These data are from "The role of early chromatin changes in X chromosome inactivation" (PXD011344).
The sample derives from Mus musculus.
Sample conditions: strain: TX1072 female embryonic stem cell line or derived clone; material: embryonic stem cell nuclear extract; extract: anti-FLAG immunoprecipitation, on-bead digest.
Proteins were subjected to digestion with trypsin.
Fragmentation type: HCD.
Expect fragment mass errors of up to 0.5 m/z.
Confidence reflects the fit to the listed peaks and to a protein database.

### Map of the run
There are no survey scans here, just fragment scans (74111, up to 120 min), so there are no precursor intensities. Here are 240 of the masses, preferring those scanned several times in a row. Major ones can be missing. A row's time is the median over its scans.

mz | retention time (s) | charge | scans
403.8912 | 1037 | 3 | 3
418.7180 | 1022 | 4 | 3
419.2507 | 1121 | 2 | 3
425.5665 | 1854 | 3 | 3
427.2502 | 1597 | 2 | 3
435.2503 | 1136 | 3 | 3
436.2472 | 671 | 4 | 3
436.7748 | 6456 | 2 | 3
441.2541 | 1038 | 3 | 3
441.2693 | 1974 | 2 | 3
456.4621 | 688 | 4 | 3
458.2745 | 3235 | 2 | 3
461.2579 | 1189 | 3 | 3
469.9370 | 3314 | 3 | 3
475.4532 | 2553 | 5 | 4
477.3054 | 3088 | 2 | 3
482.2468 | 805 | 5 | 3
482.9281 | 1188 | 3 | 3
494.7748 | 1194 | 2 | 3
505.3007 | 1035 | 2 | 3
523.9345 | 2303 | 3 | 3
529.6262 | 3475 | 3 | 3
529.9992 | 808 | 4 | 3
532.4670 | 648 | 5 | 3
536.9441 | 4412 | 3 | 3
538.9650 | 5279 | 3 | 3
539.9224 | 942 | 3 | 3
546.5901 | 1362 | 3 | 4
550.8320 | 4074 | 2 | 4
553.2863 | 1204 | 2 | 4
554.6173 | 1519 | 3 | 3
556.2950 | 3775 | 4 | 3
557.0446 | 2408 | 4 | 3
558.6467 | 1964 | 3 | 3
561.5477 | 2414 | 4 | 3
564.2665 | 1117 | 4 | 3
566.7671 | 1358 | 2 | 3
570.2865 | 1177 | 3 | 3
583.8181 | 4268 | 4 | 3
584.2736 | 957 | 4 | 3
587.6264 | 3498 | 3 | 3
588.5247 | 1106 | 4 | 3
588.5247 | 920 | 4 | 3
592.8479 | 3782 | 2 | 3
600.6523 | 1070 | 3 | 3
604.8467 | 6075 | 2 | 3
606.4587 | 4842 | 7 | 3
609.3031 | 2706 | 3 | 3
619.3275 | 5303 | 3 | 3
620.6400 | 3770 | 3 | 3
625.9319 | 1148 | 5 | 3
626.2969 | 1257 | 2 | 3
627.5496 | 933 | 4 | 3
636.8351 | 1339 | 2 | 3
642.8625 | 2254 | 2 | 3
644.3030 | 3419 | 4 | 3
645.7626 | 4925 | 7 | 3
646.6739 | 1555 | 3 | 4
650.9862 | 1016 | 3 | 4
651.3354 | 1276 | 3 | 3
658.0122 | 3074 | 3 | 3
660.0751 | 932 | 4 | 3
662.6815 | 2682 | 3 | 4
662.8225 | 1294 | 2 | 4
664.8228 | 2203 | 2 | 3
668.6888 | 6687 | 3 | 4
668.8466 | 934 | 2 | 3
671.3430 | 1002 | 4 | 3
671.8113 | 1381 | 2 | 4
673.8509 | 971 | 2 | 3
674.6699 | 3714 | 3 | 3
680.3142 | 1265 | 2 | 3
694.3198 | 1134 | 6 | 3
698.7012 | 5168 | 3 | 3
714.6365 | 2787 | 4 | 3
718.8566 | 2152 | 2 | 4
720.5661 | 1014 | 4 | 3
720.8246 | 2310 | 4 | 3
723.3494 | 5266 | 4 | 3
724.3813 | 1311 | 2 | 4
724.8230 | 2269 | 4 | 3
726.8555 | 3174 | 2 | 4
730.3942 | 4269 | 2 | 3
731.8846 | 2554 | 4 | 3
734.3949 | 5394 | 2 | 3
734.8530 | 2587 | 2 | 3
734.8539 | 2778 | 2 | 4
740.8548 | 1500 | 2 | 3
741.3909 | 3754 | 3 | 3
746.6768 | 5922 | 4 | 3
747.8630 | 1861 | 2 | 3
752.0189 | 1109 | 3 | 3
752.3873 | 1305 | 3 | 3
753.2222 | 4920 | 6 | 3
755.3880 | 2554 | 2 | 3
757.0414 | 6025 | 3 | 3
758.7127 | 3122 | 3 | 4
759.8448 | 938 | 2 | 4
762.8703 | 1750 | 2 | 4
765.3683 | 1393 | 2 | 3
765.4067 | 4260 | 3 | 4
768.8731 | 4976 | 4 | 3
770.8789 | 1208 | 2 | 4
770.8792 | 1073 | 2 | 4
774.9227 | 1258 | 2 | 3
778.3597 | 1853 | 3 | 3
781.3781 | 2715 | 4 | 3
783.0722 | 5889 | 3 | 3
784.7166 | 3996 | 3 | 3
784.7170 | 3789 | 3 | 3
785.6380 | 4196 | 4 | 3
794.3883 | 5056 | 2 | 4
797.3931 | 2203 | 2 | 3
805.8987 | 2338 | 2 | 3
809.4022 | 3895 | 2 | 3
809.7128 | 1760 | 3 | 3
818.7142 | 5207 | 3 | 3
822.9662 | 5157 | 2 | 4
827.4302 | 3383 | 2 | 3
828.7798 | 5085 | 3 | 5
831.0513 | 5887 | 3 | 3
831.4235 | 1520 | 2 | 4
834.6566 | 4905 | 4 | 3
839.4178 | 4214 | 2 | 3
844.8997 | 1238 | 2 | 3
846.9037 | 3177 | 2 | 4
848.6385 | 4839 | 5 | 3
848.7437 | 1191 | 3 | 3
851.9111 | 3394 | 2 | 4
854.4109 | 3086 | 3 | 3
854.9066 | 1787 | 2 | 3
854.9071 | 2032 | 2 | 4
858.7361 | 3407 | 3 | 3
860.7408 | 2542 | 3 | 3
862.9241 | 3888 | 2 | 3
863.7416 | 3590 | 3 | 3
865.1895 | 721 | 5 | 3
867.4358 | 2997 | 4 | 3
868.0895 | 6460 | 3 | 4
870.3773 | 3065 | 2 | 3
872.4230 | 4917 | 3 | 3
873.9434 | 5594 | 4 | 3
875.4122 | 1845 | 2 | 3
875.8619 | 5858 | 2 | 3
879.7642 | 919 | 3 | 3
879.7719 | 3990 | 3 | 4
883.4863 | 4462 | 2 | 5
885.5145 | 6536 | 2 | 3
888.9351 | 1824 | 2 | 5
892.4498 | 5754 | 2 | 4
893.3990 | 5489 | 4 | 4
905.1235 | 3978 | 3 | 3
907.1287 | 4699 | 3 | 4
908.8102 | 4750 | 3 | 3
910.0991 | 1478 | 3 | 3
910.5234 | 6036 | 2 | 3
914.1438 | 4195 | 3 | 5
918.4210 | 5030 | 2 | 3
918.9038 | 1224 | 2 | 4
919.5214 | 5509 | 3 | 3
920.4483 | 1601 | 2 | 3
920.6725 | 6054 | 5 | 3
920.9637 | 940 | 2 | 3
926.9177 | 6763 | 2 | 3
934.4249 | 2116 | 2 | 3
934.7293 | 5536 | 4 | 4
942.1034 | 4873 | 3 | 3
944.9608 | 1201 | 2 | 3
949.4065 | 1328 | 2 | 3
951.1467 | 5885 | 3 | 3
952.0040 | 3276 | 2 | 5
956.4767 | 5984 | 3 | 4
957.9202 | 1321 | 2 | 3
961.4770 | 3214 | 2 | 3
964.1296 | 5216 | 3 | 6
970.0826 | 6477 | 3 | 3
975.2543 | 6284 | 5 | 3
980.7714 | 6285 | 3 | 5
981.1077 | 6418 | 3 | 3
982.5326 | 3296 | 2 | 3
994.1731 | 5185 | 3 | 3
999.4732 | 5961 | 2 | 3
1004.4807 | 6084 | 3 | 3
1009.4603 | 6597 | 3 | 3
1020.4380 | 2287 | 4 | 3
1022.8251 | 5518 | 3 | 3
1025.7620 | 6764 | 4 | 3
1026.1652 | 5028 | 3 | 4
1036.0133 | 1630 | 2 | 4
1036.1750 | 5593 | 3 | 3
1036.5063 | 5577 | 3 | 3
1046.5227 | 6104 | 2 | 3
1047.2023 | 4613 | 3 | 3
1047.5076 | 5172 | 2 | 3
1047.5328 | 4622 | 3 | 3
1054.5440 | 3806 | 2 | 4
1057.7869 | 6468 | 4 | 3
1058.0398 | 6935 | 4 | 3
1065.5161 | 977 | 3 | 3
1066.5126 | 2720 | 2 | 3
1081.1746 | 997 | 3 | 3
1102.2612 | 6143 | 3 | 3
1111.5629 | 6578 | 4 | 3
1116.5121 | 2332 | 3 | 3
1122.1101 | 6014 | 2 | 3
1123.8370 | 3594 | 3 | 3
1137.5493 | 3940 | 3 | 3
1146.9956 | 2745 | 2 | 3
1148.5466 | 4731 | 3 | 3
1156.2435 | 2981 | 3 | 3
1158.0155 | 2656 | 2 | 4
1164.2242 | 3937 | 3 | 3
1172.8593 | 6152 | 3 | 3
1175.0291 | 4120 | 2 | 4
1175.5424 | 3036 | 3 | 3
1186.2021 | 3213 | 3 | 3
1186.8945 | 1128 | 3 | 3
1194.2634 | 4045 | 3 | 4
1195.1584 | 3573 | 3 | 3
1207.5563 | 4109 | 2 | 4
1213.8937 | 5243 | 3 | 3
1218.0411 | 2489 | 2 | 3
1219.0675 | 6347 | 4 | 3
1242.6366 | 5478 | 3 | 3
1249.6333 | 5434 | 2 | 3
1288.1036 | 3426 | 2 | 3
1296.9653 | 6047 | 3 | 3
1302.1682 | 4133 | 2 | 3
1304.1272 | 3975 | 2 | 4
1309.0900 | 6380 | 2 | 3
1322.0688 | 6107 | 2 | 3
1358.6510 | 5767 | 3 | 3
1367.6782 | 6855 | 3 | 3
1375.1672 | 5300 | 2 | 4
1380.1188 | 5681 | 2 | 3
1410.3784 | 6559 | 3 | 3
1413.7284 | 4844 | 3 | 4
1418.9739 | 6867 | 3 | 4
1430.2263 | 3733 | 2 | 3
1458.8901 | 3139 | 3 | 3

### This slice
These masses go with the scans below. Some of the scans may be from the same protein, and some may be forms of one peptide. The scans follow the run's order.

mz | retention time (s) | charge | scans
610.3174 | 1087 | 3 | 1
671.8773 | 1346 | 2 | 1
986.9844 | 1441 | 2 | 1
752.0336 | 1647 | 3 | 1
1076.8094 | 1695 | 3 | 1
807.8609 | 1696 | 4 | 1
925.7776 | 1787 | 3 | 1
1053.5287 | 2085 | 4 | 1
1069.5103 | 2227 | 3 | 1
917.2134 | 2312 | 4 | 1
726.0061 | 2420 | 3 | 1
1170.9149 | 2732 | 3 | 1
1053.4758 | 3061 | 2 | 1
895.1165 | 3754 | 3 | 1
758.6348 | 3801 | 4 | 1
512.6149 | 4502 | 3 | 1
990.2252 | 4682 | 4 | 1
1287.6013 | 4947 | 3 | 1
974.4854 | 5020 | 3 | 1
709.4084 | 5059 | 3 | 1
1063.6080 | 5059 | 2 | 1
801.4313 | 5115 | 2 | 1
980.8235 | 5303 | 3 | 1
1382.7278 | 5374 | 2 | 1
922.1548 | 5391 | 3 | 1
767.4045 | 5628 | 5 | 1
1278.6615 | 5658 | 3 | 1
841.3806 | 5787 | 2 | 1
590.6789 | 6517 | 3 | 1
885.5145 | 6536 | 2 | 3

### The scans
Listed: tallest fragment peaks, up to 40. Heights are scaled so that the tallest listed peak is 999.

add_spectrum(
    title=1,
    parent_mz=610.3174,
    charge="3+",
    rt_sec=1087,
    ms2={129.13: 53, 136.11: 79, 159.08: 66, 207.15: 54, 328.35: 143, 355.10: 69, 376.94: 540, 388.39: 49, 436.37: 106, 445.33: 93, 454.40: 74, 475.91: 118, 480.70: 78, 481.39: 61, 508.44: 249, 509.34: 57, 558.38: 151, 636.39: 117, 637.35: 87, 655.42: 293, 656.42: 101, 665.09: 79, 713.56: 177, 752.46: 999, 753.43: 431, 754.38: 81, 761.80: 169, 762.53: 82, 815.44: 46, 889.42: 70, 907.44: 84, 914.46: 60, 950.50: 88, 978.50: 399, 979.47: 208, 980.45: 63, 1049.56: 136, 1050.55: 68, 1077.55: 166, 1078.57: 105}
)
Peak annotations: 558.38: y6 | 655.42: y7 +P | 328.35: y7^2+ | 752.46: y8 +P | 376.94: y8^2+ | 907.44: b8 | 454.40: b8^2+ | 978.50: b9 +A | 1077.55: b10 +V | 129.13: y1-H2O | 889.42: b8-H2O | 480.70: b9-H2O^2+ | 207.15: a2 | 950.50: a9 | 1049.56: a10 | 636.39: b5 or b12^2+ | 136.11: immonium Y | 656.42: y7 iso1 | 753.43: y8 iso1 | 979.47: b9 iso1 | 1078.57: b10 iso1
Interpretation: AYMRNPSSAVPPPAGSVK (0.90)

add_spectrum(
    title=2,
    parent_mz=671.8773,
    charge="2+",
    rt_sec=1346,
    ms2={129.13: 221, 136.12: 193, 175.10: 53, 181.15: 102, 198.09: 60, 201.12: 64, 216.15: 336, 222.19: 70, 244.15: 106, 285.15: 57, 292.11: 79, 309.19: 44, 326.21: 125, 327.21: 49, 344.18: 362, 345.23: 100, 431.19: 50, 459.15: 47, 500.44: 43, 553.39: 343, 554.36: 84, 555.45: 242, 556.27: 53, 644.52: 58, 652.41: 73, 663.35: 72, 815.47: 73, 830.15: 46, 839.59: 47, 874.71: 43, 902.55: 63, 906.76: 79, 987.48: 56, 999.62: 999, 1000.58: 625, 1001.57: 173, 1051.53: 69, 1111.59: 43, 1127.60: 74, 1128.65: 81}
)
Peak annotations: 175.10: y1 +R | 553.39: y5 | 652.41: y6 +V | 815.47: y7 +Y | 902.55: y8 +S | 999.62: y9 +P | 1127.60: y10 +Q | 216.15: b2 +SK | 344.18: b3 +Q | 555.45: y10-H2O^2+ | 198.09: b2-H2O | 326.21: b3-H2O | 136.12: immonium Y | 554.36: y5 iso1 | 1000.58: y9 iso1
Interpretation: SKQPSYVPAPLR (0.99)

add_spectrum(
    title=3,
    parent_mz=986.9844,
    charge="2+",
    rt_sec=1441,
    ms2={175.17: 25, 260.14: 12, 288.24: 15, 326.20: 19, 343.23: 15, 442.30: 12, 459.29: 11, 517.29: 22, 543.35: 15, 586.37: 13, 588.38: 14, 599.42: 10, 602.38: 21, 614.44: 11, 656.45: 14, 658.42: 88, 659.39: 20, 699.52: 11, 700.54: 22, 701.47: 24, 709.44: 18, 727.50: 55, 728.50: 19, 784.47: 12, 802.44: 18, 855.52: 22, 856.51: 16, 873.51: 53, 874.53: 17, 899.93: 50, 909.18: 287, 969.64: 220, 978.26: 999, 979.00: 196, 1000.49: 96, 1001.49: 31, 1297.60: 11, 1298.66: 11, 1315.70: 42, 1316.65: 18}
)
Peak annotations: 175.17: y1 +R | 602.38: y5 | 1315.70: y11 | 909.18: y16^2+ | 543.35: b5 | 1000.49: b9 | 326.20: b3-NH3 | 658.42: b6 or y11^2+ | 978.26: parent-H2O^2+ | 1001.49: b9 iso1 | 1316.65: y11 iso1
Interpretation: RGESLDNLDSQRPGSWR (0.90)

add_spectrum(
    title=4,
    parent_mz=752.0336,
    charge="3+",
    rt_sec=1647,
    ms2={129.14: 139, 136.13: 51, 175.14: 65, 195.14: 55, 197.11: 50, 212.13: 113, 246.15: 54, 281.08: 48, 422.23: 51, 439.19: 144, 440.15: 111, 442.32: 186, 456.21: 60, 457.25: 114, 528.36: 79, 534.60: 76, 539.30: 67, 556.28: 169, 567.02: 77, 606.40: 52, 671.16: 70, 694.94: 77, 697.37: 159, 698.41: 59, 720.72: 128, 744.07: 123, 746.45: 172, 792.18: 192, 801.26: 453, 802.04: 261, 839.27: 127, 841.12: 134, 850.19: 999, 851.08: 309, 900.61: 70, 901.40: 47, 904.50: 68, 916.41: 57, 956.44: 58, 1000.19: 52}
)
Peak annotations: 175.14: y1 +R | 456.21: y4 +PSP | 697.37: y7 +PGS | 801.26: y16^2+ | 850.19: y17^2+ +P | 212.13: b2 +NP | 457.25: b5 +SSA | 556.28: b6 +V | 744.07: y15-H2O^2+ | 841.12: y17-H2O^2+ | 195.14: b2-NH3 | 281.08: b3-H2O | 539.30: b6-NH3 | 528.36: a6 | 439.19: b5-H2O or y4-NH3 | 746.45: parent-H2O^3+ | 698.41: y7 iso1
Interpretation: NPSSAVPPPAGSVKTS(ph)PGSPSPR (0.75); NPSSAVPPPAGSVKT(ph)SPGSPSPR (0.05); none of these (0.20)
Localization is not certain.

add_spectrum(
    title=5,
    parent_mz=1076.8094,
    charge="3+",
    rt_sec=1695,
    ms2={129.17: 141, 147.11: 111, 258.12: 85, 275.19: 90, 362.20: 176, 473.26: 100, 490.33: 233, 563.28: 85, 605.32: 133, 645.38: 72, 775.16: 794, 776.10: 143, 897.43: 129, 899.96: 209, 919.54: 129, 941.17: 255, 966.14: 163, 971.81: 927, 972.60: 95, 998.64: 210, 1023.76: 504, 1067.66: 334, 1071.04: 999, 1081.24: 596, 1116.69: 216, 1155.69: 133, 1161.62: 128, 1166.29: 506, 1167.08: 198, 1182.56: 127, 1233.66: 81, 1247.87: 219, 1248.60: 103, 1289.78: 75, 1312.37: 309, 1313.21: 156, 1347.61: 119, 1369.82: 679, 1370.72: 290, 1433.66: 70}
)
Peak annotations: 147.11: y1 +K | 275.19: y2 +Q | 362.20: y3 +S | 490.33: y4 +Q | 605.32: y5 +D | 897.43: y7 +YE | 1067.66: y9 +AV | 1182.56: y10 +D | 941.17: y16^2+ | 998.64: y17^2+ +D | 971.81: y26^3+ | 1347.61: b13 | 966.14: b18^2+ | 1023.76: b19^2+ +D | 1081.24: b20^2+ +D | 1116.69: b21^2+ +A | 1166.29: b22^2+ +V | 1247.87: b23^2+ +Y | 1312.37: b24^2+ +E | 1369.82: b25^2+ +D | 1433.66: b26^2+ +Q | 129.17: y1-H2O | 258.12: y2-NH3 | 473.26: y4-NH3
Interpretation: SLDSEGTRAGEEDRGQLEDDAVYEDQSQK picked at isotope +1 (0.70); SLDSEGTRAGEEDRGQ(deam)LEDDAVYEDQSQK (0.15); none of these (0.15)

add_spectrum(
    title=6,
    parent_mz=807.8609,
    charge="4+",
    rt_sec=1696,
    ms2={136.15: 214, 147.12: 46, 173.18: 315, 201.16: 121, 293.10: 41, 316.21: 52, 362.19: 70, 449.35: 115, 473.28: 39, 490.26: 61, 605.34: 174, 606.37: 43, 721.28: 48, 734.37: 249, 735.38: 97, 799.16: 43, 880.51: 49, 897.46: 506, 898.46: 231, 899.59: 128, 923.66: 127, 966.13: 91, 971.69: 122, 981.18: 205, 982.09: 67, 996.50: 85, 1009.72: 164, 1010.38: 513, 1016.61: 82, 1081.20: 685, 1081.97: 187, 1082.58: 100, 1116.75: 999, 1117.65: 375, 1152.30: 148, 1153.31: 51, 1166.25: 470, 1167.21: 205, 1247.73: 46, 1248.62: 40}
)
Peak annotations: 147.12: y1 +K | 362.19: y3 +SQ | 490.26: y4 +Q | 605.34: y5 +D | 734.37: y6 +E | 897.46: y7 +Y | 449.35: y7^2+ | 996.50: y8 +V | 971.69: y26^3+ | 201.16: b2 +SL | 316.21: b3 +D | 966.13: b18^2+ | 1081.20: b20^2+ +DD | 721.28: b20^3+ | 1116.75: b21^2+ +A | 1166.25: b22^2+ +V | 1247.73: b23^2+ +Y | 473.28: y4-NH3 | 173.18: a2 | 136.15: immonium Y | 606.37: y5 iso1 | 735.38: y6 iso1 | 898.46: y7 iso1
Interpretation: SLDSEGTRAGEEDRGQLEDDAVYEDQSQK picked at isotope +1 (0.90)

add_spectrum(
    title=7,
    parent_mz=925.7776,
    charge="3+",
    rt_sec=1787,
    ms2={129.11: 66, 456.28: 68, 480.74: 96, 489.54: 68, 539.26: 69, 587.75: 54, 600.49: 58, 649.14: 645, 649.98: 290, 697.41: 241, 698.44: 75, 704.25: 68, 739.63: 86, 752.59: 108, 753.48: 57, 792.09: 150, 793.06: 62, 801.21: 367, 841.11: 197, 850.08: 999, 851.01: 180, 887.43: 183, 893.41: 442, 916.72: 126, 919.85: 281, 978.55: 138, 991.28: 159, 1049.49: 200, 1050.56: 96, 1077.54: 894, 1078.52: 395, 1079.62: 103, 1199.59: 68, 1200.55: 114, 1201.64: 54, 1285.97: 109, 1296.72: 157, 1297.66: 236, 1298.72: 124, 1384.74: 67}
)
Peak annotations: 456.28: y4 | 600.49: y6 +GS | 697.41: y7 +P | 850.08: y17^2+ | 1077.54: b10 | 539.26: b10^2+ | 841.11: y17-H2O^2+ | 649.14: y21-H3PO4^3+ | 991.28: b20-H3PO4^2+ | 1049.49: a10 | 801.21: y17-H3PO4^2+ or y16^2+ | 978.55: b9 or y20^2+ | 1200.55: b24-NH3^2+ or b24-H2O^2+ | 893.41: parent-H3PO4^3+ | 919.85: parent-H2O^3+ | 698.44: y7 iso1 | 1078.52: b10 iso1
Interpretation: AYMRNPSSAVPPPAGSVKTS(ph)PGSPSPR (0.75); AYMRNPSSAVPPPAGSVKT(ph)SPGSPSPR (0.10); none of these (0.15)
Localization is not certain.

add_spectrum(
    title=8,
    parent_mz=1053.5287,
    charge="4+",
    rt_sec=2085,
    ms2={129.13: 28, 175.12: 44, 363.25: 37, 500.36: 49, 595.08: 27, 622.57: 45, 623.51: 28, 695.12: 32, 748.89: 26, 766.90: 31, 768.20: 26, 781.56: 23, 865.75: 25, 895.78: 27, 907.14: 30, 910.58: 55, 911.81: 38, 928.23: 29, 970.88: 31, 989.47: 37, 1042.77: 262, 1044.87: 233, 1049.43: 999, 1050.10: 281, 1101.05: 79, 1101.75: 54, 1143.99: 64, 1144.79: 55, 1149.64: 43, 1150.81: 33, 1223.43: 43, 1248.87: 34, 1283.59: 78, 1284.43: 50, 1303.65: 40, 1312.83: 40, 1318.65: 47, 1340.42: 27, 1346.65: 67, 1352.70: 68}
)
Peak annotations: 175.12: y1 +R | 363.25: y3 +ST | 1101.05: y30^3+ | 781.56: b7 | 910.58: b8 +E | 129.13: a1
Interpretation: RTPLPSEEPHQASLSSTLQRPSSLSSQQSWSTRAESTR picked at isotope +1 (0.60); none of these (0.40)

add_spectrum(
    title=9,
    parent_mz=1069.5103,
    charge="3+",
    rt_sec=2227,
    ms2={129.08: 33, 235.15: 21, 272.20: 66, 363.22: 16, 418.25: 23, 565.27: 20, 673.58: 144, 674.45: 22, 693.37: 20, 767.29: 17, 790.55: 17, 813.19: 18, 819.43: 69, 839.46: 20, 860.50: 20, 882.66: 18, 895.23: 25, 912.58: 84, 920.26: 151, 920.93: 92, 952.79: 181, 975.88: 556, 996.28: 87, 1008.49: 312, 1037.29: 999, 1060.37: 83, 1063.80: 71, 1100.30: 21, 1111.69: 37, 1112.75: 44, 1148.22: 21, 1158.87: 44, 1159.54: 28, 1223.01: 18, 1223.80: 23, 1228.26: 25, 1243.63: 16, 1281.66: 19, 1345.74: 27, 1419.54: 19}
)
Peak annotations: 272.20: y2 +PR | 912.58: y8 | 1111.69: y10 +QA | 1345.74: y12 +PH | 673.58: y12^2+ | 860.50: y16^2+ | 1158.87: y22^2+ | 920.26: y26^3+ | 1008.49: y28^3+ +PS(ph) | 1112.75: b21^2+ | 882.66: b18-H3PO4^2+ | 975.88: y27^3+ or y28-H3PO4^3+ | 1037.29: parent-H3PO4^3+
Interpretation: LAPS(ph)PSEEPRQASGSSAEPHQAPLLSTEPR (0.60); LAPSPS(ph)EEPRQASGSSAEPHQAPLLSTEPR (0.25); none of these (0.15)
Localization is not certain.

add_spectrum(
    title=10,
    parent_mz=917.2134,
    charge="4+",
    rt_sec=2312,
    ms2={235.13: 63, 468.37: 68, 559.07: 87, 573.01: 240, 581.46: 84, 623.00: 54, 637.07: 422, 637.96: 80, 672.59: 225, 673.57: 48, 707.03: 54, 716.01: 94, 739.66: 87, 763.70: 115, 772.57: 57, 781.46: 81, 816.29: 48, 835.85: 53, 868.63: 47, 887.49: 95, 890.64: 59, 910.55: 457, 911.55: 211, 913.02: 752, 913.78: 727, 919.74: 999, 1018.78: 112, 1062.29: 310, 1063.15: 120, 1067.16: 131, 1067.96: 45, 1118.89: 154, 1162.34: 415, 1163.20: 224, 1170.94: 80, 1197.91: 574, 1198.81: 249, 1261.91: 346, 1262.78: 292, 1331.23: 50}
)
Peak annotations: 1018.78: y18^2+ | 1062.29: y19^2+ +S | 1118.89: y20^2+ +L | 1162.34: y21^2+ +S | 1197.91: y22^2+ +A | 1261.91: y23^2+ +Q | 887.49: y24^3+ +H | 919.74: y25^3+ +P | 1067.16: y29^3+ | 1170.94: y32^3+ +TPL | 468.37: b4 | 235.13: b4^2+ | 781.46: b7 +PSE | 910.55: b8 +E | 573.01: b10^2+ +PH | 637.07: b11^2+ +Q | 672.59: b12^2+ +A | 716.01: b13^2+ +S | 772.57: b14^2+ +L | 816.29: b15^2+ +S | 739.66: b20^3+ | 913.02: parent-H2O^4+ | 911.55: b8 iso1
Interpretation: RTPLPSEEPHQASLSSTLQRPSSLSSQQSWSTR (0.90)

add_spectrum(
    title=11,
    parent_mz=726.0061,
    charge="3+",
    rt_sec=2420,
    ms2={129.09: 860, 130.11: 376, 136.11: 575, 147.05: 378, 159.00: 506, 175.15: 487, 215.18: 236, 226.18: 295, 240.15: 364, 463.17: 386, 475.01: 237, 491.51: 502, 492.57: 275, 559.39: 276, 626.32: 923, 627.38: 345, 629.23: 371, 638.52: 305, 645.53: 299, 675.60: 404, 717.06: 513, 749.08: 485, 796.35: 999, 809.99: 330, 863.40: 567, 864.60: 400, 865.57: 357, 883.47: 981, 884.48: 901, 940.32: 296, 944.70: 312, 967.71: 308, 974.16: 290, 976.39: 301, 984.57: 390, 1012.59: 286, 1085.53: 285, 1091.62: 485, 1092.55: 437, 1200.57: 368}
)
Peak annotations: 147.05: y1 +K | 175.15: y3^2+ +SD | 463.17: y4 +N | 626.32: y5 +Y | 796.35: y7 +GI | 883.47: y8 +S | 984.57: y9 +T | 1085.53: y10 +T | 1200.57: y11 +D | 863.40: b8 | 976.39: b9 +I | 1091.62: b10 +D | 129.09: y1-H2O | 215.18: b3-NH3 | 136.11: immonium Y | 159.00: immonium W | 627.38: y5 iso1
Interpretation: SGSSETKWIDTTSGIYNSDK (0.99)

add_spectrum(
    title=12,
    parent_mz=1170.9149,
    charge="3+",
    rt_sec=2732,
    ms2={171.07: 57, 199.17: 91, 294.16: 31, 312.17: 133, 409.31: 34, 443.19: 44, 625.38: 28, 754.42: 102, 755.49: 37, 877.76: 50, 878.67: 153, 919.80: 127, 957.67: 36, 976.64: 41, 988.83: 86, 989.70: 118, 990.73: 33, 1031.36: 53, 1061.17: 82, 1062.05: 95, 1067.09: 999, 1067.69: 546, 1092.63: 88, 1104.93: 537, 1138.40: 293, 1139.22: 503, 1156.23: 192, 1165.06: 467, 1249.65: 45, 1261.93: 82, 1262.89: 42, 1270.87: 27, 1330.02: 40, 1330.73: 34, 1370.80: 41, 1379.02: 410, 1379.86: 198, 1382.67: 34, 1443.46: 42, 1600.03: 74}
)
Peak annotations: 1062.05: y19^2+ | 1261.93: y23^2+ | 1330.02: y24^2+ +H | 1379.02: y25^2+ +P | 919.80: y25^3+ | 1443.46: y26^2+ +E | 1600.03: y29^2+ +PSE | 1067.09: y29^3+ | 1104.93: y30^3+ +L | 199.17: b2 +TP | 312.17: b3 +L | 409.31: b4 +P | 625.38: b6 +SE | 754.42: b7 +E | 1249.65: y11-NH3 | 1061.17: y29-H2O^3+ | 294.16: b3-H2O | 1370.80: b13-NH3 | 171.07: a2 | 1165.06: parent-H2O^3+ | 755.49: b7 iso1
Interpretation: TPLPSEEPHQASLSSTLQRPSSLSSQQSWSTR picked at isotope +1 (0.80); none of these (0.20)

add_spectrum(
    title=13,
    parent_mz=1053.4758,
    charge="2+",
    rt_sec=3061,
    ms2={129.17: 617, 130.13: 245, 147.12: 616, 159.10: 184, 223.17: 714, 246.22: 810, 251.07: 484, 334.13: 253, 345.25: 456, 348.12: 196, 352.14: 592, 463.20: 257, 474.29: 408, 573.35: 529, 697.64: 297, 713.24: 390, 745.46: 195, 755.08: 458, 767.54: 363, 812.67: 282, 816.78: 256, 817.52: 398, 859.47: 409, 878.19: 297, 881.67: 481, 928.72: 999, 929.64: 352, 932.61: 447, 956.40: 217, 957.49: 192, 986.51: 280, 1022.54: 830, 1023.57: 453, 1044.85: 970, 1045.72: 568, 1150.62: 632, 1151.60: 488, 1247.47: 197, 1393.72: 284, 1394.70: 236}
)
Peak annotations: 147.12: y1 +K | 246.22: y2 +V | 345.25: y3 +V | 474.29: y4 +E | 573.35: y5 +V | 745.46: y7 +GD | 859.47: y8 +N | 1022.54: y9 +Y | 1150.62: y10 +K | 1393.72: y12 +GW | 697.64: y12^2+ | 755.08: y13^2+ +D | 812.67: y14^2+ +D | 878.19: y15^2+ +M | 928.72: y16^2+ +T | 251.07: b2 +SY | 352.14: b3 +T | 713.24: b6 +MDD | 956.40: b8 +GW | 1247.47: b10 +KY | 767.54: b13^2+ +NGD | 816.78: b14^2+ +V | 129.17: y1-H2O | 334.13: b3-H2O | 223.17: a2 | 1044.85: parent-H2O^2+ | 159.10: immonium W | 1023.57: y9 iso1 | 1151.60: y10 iso1 | 1394.70: y12 iso1
Interpretation: SYTMDDGWKYNGDVEVVK (0.99)

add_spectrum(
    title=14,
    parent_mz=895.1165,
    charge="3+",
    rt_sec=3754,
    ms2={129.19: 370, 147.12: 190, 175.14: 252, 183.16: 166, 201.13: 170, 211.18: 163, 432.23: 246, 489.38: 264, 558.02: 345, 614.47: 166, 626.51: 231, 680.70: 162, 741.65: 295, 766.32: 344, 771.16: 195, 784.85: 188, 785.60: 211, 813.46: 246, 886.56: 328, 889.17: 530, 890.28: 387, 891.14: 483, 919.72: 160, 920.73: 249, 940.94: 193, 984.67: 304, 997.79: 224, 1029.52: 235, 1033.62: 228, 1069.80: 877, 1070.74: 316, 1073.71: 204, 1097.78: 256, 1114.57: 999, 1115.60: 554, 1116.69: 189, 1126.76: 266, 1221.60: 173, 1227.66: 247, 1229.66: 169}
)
Peak annotations: 489.38: y4 | 1114.57: y10 | 558.02: y10^2+ | 626.51: y11^2+ +H | 920.73: y16^2+ | 984.67: y17^2+ +K | 1069.80: y19^2+ +GL | 432.23: b4 | 784.85: b14^2+ | 919.72: b17^2+ +PGD | 1097.78: b20^2+ +LQD | 147.12: a2 | 175.14: y1 or b2 | 889.17: parent-H2O^3+ | 1115.60: y10 iso1
Interpretation: ACEQIGLKEAQLFHPGDLQDLSNR picked at isotope +1 (0.90)

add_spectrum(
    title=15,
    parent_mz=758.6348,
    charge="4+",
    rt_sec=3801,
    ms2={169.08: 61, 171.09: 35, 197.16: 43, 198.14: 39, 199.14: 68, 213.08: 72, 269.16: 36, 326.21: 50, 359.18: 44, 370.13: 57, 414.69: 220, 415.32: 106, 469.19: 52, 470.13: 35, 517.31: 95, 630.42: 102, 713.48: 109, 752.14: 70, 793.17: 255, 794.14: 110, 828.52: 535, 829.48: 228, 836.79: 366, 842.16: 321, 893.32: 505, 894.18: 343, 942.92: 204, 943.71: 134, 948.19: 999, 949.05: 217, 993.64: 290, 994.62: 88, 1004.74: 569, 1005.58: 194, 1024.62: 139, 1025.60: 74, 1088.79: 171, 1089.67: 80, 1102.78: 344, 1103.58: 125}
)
Peak annotations: 359.18: y3 +PSR | 517.31: y5 +SA | 630.42: y6 +L | 828.52: y8 +PT | 414.69: y8^2+ | 1024.62: y10 +PV | 842.16: b15^2+ | 948.19: b17^2+ +PD | 1004.74: b18^2+ +L | 1102.78: b20^2+ +PV | 713.48: b12^2+ or y7-H2O | 829.48: y8 iso1 | 1025.60: y10 iso1
Interpretation: RRSQFFEQGSSDSVAPDLPVPTLSAPSR (0.90)

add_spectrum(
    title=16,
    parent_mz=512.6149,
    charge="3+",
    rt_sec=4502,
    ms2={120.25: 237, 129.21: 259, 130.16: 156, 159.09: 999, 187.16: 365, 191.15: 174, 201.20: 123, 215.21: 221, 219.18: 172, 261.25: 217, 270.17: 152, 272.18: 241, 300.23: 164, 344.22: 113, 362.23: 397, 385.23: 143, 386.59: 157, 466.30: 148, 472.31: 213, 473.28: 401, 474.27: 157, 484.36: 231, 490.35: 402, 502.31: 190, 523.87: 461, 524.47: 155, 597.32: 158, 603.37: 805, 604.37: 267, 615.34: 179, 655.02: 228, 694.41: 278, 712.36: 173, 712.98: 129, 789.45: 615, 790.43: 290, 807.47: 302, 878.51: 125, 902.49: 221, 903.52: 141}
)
Peak annotations: none made
Interpretation: no peptide assigned

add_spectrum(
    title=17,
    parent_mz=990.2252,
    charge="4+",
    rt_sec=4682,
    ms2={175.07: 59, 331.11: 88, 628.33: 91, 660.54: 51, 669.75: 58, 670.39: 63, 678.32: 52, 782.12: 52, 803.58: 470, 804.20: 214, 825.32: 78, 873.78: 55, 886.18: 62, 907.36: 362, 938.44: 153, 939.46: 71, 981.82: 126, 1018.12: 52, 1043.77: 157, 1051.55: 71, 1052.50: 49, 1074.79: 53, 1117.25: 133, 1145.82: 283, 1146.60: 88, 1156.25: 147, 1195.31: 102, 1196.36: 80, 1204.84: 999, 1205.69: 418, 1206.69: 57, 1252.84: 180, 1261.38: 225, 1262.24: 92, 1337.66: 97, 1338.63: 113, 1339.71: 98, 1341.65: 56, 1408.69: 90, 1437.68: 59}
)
Peak annotations: 175.07: y1 +R | 1156.25: y20^2+ | 1204.84: y21^2+ +P | 803.58: y21^3+ | 1261.38: y22^2+ +L | 825.32: b7 | 938.44: b8 +I | 1051.55: b9 +L | 1338.63: b12 +DDG | 669.75: b12^2+ | 1437.68: b13 +V | 1195.31: b32^3+ | 939.46: b8 iso1 | 1052.50: b9 iso1 | 1339.71: b12 iso1
Interpretation: RTYSSDDILDDGVLPPTVTLSETSYQSERLEDEAR (0.90)

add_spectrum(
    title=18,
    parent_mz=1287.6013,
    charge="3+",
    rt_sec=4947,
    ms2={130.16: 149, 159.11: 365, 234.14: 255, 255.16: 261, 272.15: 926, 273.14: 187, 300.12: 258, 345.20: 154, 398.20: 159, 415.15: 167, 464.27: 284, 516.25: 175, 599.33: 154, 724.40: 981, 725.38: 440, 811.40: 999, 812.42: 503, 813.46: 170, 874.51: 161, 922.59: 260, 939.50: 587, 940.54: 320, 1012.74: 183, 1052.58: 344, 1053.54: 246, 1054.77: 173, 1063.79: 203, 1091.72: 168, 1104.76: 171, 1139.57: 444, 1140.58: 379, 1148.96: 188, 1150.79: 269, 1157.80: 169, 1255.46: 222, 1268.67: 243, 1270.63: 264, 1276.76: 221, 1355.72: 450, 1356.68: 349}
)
Peak annotations: 234.14: y2 +SK | 464.27: y4 +TE | 724.40: y6 +PY | 811.40: y7 +S | 939.50: y8 +Q | 1052.58: y9 +L | 1139.57: y10 +S | 1268.67: y11 +E | 300.12: b2 +WI | 415.15: b3 +D | 516.25: b4 +T | 874.51: b8 | 130.16: y1-NH3 | 345.20: y3-H2O | 398.20: b3-NH3 | 599.33: b5-H2O | 1012.74: b19-H2O^2+ | 272.15: a2 | 1355.72: y12 or y25^2+ | 159.11: immonium W | 725.38: y6 iso1 | 812.42: y7 iso1 | 940.54: y8 iso1 | 1053.54: y9 iso1 | 1140.58: y10 iso1
Interpretation: WIDTTSGIYNSDKSSSLSVTTDFSESLQSPYTESK (0.90)

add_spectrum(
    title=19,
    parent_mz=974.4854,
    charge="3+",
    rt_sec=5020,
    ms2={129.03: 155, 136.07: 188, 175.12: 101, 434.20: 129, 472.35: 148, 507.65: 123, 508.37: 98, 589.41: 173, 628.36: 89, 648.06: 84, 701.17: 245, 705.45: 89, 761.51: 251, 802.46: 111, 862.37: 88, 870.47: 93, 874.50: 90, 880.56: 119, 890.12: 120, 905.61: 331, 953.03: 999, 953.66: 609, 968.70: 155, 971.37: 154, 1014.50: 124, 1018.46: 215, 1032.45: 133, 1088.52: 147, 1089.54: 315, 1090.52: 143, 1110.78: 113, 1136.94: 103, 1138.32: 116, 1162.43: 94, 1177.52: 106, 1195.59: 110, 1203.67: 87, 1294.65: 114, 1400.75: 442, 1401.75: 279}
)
Peak annotations: 175.12: y1 +R | 472.35: y4 +SPL | 802.46: y7 +NTD | 905.61: y8 +C | 1018.46: y9 +L | 1089.54: y10 +A | 1400.75: y13 +PTI | 701.17: y13^2+ | 434.20: b4 | 874.50: b8 | 1032.45: b10 +AS | 1195.59: b11 +Y | 1294.65: b12 +V | 648.06: b12^2+ | 761.51: b14^2+ +NL | 1014.50: b10-H2O | 1177.52: b11-H2O | 968.70: parent-H2O^3+ | 136.07: immonium Y | 1090.52: y10 iso1 | 1401.75: y13 iso1
Interpretation: AD(-h2o)HQPLTEASYVNLPTIALCNTDSPLR (0.30); none of these (0.70)

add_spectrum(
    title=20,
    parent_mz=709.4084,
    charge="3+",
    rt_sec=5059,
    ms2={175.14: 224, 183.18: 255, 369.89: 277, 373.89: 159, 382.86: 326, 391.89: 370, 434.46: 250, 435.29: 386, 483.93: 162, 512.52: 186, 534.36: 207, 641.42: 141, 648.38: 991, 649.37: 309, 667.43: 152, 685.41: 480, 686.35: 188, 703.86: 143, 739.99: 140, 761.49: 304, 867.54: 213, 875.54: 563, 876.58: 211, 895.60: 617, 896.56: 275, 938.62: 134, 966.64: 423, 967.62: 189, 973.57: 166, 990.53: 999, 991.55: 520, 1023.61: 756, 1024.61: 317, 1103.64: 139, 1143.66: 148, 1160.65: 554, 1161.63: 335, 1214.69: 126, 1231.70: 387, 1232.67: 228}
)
Peak annotations: 175.14: y1 +R | 435.29: y3 +FL | 534.36: y4 +V | 648.38: y5 +N | 761.49: y6 +I | 875.54: y7 +N | 990.53: y8 +D | 1103.64: y9 +L | 1160.65: y10 +G | 1231.70: y11 +A | 685.41: b6 | 391.89: b7^2+ +P | 895.60: b8 +I | 966.64: b9 +A | 483.93: b9^2+ | 1023.61: b10 +G | 512.52: b10^2+ | 739.99: b14^2+ | 973.57: y8-NH3 | 1143.66: y10-NH3 | 1214.69: y11-NH3 | 667.43: b6-H2O | 867.54: a8 | 938.62: a9 | 649.37: y5 iso1 | 686.35: b6 iso1 | 876.58: y7 iso1 | 896.56: b8 iso1 | 967.62: b9 iso1 | 991.55: y8 iso1 | 1024.61: b10 iso1 | 1161.63: y10 iso1 | 1232.67: y11 iso1
Interpretation: INRLSTPIAGLDNINVFLR (0.99)

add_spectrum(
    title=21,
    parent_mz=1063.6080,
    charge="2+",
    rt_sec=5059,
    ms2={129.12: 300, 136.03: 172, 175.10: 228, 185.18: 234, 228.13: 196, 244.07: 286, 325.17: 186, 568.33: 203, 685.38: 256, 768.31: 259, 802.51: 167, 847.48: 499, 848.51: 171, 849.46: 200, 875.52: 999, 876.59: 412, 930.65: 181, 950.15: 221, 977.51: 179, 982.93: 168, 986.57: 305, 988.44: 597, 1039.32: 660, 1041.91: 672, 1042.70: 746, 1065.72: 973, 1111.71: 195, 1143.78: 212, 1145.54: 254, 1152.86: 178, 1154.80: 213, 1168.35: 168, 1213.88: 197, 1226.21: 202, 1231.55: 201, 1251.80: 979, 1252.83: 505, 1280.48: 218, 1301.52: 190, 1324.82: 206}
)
Same neutral mass as scan 20, in a different charge state and at about the same time. Shared peaks include scan 20's b6, y1, y7 and y11.
Peak annotations: 175.10: y1 +R | 875.52: y7 | 1231.55: y11 | 950.15: y17^2+ | 228.13: b2 +IN | 685.38: b6 | 1251.80: b12 | 876.59: y7 iso1 | 1252.83: b12 iso1
Interpretation: INRLSTPIAGLDNINVFLR (0.90)

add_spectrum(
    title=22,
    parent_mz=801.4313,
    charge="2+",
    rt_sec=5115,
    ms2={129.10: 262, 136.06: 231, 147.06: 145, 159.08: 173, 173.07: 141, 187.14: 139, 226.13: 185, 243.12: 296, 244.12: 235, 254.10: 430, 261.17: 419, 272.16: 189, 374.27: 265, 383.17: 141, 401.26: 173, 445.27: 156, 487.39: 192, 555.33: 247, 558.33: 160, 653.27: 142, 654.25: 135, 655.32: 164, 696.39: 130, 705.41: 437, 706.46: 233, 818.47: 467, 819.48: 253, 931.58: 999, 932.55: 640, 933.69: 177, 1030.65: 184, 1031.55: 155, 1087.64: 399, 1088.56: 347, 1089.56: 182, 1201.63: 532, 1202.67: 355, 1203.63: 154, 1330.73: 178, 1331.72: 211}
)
Peak annotations: 147.06: y1 +K | 261.17: y2 +N | 374.27: y3 +I | 487.39: y4 +L | 705.41: y6 +CD | 818.47: y7 +L | 931.58: y8 +L | 1030.65: y9 +V | 1087.64: y10 +G | 1201.63: y11 +N | 1330.73: y12 +E | 159.08: b2 +AS | 272.16: b3 +L | 401.26: b4 +E | 129.10: y1-H2O | 243.12: y2-H2O | 254.10: b3-H2O | 383.17: b4-H2O | 555.33: b6-NH3 | 653.27: b7-H2O | 706.46: y6 iso1 | 819.48: y7 iso1 | 932.55: y8 iso1 | 1088.56: y10 iso1 | 1202.67: y11 iso1
Interpretation: ASLENGVLLCDLINK (0.99)

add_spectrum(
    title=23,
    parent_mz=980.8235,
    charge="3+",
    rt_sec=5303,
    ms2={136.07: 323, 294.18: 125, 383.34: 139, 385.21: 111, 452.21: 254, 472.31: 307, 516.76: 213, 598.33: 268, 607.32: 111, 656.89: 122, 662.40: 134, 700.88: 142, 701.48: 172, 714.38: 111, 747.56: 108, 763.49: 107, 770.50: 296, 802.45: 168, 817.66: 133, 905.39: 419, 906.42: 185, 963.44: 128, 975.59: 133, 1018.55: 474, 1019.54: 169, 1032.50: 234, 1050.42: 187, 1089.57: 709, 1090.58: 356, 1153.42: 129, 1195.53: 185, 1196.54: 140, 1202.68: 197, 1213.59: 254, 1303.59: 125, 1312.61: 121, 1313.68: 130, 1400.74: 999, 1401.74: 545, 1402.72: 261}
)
Peak annotations: 385.21: y3 +PLR | 472.31: y4 +S | 294.18: y5^2+ +D | 802.45: y7 +NT | 905.39: y8 +C | 1018.55: y9 +L | 1089.57: y10 +A | 1202.68: y11 +I | 1303.59: y12 +T | 1400.74: y13 +P | 700.88: y13^2+ | 452.21: b4 | 662.40: b6 +PL | 763.49: b7 +T | 963.44: b9 +EA | 1050.42: b10 +S | 1213.59: b11 +Y | 607.32: b11^2+ | 1312.61: b12 +V | 656.89: b12^2+ | 770.50: b14^2+ +NL | 1032.50: b10-H2O | 1195.53: b11-H2O | 136.07: immonium Y | 906.42: y8 iso1 | 1019.54: y9 iso1 | 1090.58: y10 iso1 | 1401.74: y13 iso1
Interpretation: ADHQPLTEASYVNLPTIALCNTDSPLR picked at isotope +1 (0.80); ADHQPLTEASYVN(deam)LPTIALCNTDSPLR (0.05)
A deamidated peptide is hard to tell from a heavier isotope of the unmodified one.

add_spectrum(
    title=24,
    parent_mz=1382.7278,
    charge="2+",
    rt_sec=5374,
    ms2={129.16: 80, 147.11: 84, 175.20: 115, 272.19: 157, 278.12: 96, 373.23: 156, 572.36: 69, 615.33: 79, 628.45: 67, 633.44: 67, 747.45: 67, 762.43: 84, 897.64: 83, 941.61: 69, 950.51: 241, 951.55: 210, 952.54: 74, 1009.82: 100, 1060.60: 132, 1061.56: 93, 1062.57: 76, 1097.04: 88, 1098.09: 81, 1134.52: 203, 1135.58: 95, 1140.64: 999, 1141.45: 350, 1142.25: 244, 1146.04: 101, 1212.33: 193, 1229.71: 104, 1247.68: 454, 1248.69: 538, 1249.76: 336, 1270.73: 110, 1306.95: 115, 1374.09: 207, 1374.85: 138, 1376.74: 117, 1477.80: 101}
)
Peak annotations: 175.20: y1 +R | 272.19: y2 +P | 373.23: y3 +T | 762.43: y6 +NFK | 950.51: y8 +GM | 1247.68: y11 +PTV | 1376.74: y12 +Q(deam) | 1477.80: y13 +T | 1212.33: y22^2+ | 633.44: b6 | 1060.60: b10 | 1229.71: y11-H2O | 615.33: b6-H2O | 1270.73: b12-NH3 | 1061.56: b10 iso1
Interpretation: LLDFGSLSNLQVTQ(deam)PTVGMNFKTPR (0.75); LLDFGSLSNLQVTQPTVGMNFKTPR picked at isotope +1 (0.10); none of these (0.15)

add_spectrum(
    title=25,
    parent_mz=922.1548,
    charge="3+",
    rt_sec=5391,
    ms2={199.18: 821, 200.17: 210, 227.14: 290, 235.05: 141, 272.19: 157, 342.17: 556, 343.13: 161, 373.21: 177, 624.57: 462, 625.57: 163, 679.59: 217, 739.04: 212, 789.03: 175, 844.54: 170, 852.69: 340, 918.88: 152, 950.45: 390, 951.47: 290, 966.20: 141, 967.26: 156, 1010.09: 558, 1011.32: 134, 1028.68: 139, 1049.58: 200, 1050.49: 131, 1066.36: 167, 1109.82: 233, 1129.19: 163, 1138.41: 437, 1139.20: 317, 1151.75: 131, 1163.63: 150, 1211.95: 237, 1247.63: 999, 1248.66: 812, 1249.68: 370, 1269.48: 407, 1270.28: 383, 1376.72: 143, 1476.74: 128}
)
Peak annotations: 272.19: y2 +PR | 373.21: y3 +T | 950.45: y8 | 1049.58: y9 +V | 1247.63: y11 +PT | 624.57: y11^2+ | 1376.72: y12 +Q(deam) | 789.03: y14^2+ +VT | 852.69: y15^2+ +Q | 1010.09: y18^2+ +SNL | 1066.36: y19^2+ +L | 1109.82: y20^2+ +S | 1138.41: y21^2+ +G | 1211.95: y22^2+ +F | 1269.48: y23^2+ +D | 227.14: b2 +LL | 342.17: b3 +D | 199.18: a2 | 951.47: y8 iso1 | 1050.49: y9 iso1 | 1248.66: y11 iso1
Interpretation: LLDFGSLSNLQVTQ(deam)PTVGMNFKTPR (0.20); LLDFGSLSNLQ(deam)VTQPTVGMNFKTPR (0.15); LLDFGSLSN(deam)LQVTQPTVGMNFKTPR (0.15); LLDFGSLSNLQVTQPTVGMNFKTPR picked at isotope +1 (0.15); none of these (0.35)

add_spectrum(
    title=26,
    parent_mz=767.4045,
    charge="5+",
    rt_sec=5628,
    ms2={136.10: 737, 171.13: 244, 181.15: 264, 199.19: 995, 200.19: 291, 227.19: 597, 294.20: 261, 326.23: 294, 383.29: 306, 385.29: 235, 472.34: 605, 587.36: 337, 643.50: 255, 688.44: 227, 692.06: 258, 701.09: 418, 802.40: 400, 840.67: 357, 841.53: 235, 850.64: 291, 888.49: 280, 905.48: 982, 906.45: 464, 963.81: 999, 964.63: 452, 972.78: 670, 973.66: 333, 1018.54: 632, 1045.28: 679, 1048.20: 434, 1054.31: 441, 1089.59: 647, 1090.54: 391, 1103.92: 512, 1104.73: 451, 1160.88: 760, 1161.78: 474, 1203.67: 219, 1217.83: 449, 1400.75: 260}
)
Peak annotations: 385.29: y3 +PLR | 472.34: y4 +S | 587.36: y5 +D | 294.20: y5^2+ | 688.44: y6 +T | 802.40: y7 +N | 905.48: y8 +C | 1018.54: y9 +L | 1089.59: y10 +A | 1400.75: y13 +PTI | 701.09: y13^2+ | 227.19: b2 +LL | 326.23: b3 +V | 972.78: b18^2+ | 1054.31: b19^2+ +Y | 1103.92: b20^2+ +V | 1160.88: b21^2+ +N | 888.49: y8-NH3 | 692.06: y13-H2O^2+ | 1045.28: b19-H2O^2+ | 199.19: a2 | 136.10: immonium Y | 906.45: y8 iso1 | 1090.54: y10 iso1
Interpretation: LLVVTDPRADHQPLTEASYVNLPTIALCNTDSPLR (0.90)

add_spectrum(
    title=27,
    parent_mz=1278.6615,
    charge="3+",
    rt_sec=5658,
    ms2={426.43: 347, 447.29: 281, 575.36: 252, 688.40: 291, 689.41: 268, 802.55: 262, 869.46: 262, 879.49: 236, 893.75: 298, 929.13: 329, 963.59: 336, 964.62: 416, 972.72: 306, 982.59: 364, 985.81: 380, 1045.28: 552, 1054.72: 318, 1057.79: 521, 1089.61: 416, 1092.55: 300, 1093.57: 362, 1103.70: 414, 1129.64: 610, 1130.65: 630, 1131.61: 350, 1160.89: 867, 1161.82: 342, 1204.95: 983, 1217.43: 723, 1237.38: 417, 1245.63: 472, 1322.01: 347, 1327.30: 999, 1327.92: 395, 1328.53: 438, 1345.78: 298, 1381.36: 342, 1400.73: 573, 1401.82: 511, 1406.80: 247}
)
Compared with scan 26, this peptide measures about 0.98 Da heavier. Shared peaks include scan 26's b18^2+, y6, y7 and y13.
Peak annotations: 688.40: y6 | 802.55: y7 +N | 1400.73: y13 | 1245.63: y23^2+ | 1345.78: b12 | 893.75: b16^2+ | 929.13: b17^2+ +A | 972.72: b18^2+ +S | 1089.61: y10 or y20^2+ | 1103.70: b20^2+ or y30^3+ | 1217.43: b22^2+ or b11 | 1401.82: y13 iso1
Interpretation: LLVVTDPRADHQPLTEASYVN(deam)LPTIALCNTDSPLR (0.60); LLVVTDPRADHQ(deam)PLTEASYVNLPTIALCNTDSPLR (0.05); none of these (0.35)
Localization is not certain.

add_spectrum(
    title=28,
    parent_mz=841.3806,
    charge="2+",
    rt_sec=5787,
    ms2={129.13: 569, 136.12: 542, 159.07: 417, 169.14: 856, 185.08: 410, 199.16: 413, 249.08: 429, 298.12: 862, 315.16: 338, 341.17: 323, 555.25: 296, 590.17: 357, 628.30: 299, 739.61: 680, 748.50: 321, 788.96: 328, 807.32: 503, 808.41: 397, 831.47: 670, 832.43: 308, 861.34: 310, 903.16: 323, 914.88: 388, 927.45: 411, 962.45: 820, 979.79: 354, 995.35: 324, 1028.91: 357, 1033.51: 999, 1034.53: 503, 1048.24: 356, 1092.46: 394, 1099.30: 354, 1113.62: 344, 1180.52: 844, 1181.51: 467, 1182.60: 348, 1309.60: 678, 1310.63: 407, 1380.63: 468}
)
Peak annotations: 555.25: y4 | 831.47: y6 +YL | 962.45: y7 +M | 1033.51: y8 +A | 1180.52: y9 +F | 1309.60: y10 +E | 1380.63: y11 +A | 739.61: y12^2+ +P | 136.12: immonium Y | 1034.53: y8 iso1 | 1181.51: y9 iso1 | 1310.63: y10 iso1
Interpretation: GFPAEFAMYLNYCR (0.99)

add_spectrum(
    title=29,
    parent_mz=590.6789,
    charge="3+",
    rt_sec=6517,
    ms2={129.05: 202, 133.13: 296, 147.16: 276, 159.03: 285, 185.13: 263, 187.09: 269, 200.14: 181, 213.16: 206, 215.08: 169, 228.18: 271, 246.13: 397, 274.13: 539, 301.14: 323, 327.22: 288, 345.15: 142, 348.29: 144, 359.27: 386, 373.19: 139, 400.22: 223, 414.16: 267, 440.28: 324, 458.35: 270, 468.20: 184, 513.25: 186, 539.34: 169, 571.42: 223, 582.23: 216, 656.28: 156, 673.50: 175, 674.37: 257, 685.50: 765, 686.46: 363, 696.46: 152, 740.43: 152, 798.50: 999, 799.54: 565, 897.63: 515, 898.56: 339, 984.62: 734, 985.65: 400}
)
Peak annotations: 147.16: y1 +K | 359.27: y3 +IV | 458.35: y4 +V | 571.42: y5 +L | 685.50: y6 +N | 798.50: y7 +L | 897.63: y8 +V | 984.62: y9 +S | 274.13: b3 +GCI | 373.19: b4 +V | 187.09: b4^2+ | 228.18: y2-H2O | 440.28: y4-H2O | 656.28: b7-NH3 | 133.13: a2 | 246.13: y2 or a3 | 740.43: y14-NH3^2+ or y14-H2O^2+ | 686.46: y6 iso1 | 799.54: y7 iso1 | 898.56: y8 iso1 | 985.65: y9 iso1
Interpretation: GCIVDANLSVLNLVIVK (0.99)

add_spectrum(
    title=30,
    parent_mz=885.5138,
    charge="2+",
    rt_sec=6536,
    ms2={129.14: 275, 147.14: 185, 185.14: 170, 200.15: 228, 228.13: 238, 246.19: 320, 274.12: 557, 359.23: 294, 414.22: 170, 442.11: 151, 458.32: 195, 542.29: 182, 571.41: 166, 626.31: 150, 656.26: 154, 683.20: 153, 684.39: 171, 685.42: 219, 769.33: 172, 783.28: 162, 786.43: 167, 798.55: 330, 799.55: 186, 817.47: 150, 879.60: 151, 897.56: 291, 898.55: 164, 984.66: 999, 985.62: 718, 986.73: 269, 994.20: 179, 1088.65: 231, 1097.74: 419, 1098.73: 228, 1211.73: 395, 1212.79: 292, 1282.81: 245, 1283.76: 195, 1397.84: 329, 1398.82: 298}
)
The same neutral mass as scan 29, at another charge and at about the same time. The peaks in common include that scan's y1, y3, y4, y5, y6, y7, y8 and y9.
Peak annotations: 147.14: y1 +K | 246.19: y2 +V | 359.23: y3 +I | 458.32: y4 +V | 571.41: y5 +L | 685.42: y6 +N | 798.55: y7 +L | 897.56: y8 +V | 984.66: y9 +S | 1097.74: y10 +L | 1211.73: y11 +N | 1282.81: y12 +A | 1397.84: y13 +D | 274.12: b3 +GCI | 786.43: b8 | 129.14: y1-H2O | 228.13: y2-H2O | 879.60: y8-H2O | 656.26: b7-NH3 | 769.33: b8-NH3 | 799.55: y7 iso1 | 898.55: y8 iso1 | 985.62: y9 iso1 | 1098.73: y10 iso1 | 1212.79: y11 iso1 | 1283.76: y12 iso1 | 1398.82: y13 iso1
Interpretation: GCIVDANLSVLNLVIVK (0.99)

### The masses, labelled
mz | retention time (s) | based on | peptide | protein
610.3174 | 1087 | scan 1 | AYMRNPSSAVPPPAGSVK | Lmo7
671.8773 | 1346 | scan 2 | SKQPSYVPAPLR | Lmo7
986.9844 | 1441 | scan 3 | RGESLDNLDSQRPGSWR | Lmo7
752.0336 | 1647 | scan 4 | NPSSAVPPPAGSVKTS(ph)PGSPSPR (uncertain) | Lmo7, if the peptide is right
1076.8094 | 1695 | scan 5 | SLDSEGTRAGEEDRGQLEDDAVYEDQSQK picked at isotope +1 (modification uncertain) | Lmo7
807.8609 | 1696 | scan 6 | SLDSEGTRAGEEDRGQLEDDAVYEDQSQK picked at isotope +1 | Lmo7
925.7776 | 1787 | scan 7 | AYMRNPSSAVPPPAGSVKTS(ph)PGSPSPR (site uncertain) | Lmo7
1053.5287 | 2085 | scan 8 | RTPLPSEEPHQASLSSTLQRPSSLSSQQSWSTRAESTR picked at isotope +1 (uncertain) | Lmo7, if the peptide is right
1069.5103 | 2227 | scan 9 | LAPS(ph)PSEEPRQASGSSAEPHQAPLLSTEPR (uncertain) | Lmo7, if the peptide is right
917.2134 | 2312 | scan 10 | RTPLPSEEPHQASLSSTLQRPSSLSSQQSWSTR | Lmo7
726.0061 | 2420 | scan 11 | SGSSETKWIDTTSGIYNSDK | Lmo7
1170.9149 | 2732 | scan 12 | TPLPSEEPHQASLSSTLQRPSSLSSQQSWSTR picked at isotope +1 (uncertain) | Lmo7, if the peptide is right
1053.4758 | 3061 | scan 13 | SYTMDDGWKYNGDVEVVK | Lmo7
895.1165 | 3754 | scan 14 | ACEQIGLKEAQLFHPGDLQDLSNR picked at isotope +1 | Lmo7
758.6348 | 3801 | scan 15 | RRSQFFEQGSSDSVAPDLPVPTLSAPSR | Lmo7
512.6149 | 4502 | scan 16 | unknown | -
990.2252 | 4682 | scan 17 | RTYSSDDILDDGVLPPTVTLSETSYQSERLEDEAR | Lmo7
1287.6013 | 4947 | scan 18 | WIDTTSGIYNSDKSSSLSVTTDFSESLQSPYTESK | Lmo7
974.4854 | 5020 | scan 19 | AD(-h2o)HQPLTEASYVNLPTIALCNTDSPLR (only a guess) | Rpsa, if the peptide is right
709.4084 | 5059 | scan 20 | INRLSTPIAGLDNINVFLR | Lmo7
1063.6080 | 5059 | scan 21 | INRLSTPIAGLDNINVFLR | Lmo7
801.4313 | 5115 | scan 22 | ASLENGVLLCDLINK | Lmo7
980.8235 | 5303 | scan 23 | ADHQPLTEASYVNLPTIALCNTDSPLR picked at isotope +1 (uncertain) | Rpsa
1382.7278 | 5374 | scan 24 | LLDFGSLSNLQVTQ(deam)PTVGMNFKTPR (modification uncertain) | Rps17
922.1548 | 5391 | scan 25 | LLDFGSLSNLQVTQ(deam)PTVGMNFKTPR (only a guess) | Rps17, if the peptide is right
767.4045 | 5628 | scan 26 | LLVVTDPRADHQPLTEASYVNLPTIALCNTDSPLR | Rpsa
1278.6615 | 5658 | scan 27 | LLVVTDPRADHQPLTEASYVN(deam)LPTIALCNTDSPLR (uncertain) | Rpsa, if the peptide is right
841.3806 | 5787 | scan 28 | GFPAEFAMYLNYCR | Csnk1a1
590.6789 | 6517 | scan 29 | GCIVDANLSVLNLVIVK | Rps6
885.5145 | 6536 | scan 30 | GCIVDANLSVLNLVIVK | Rps6

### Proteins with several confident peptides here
- Scans 1, 2, 3, 5, 6, 7, 10, 11, 13, 14, 15, 17, 18, 20, 21 and 22: 14 peptides of LIM domain only 7 (Lmo7, E9PYF4). These scans cover residues 37-51, 60-102, 266-277, 748-782, 849-881, 925-942, 1121-1162, 1189-1216, 1303-1331, 1530-1546 and 1580-1606 of its 1699 residues. Scans 4, 8, 9 and 12 may belong here too.
- Scans 23 and 26: 2 peptides of Small ribosomal subunit protein uS2 (Rpsa, P14206). These scans cover residues 121-155 of its 295 residues. Scans 19 and 27 may belong here too.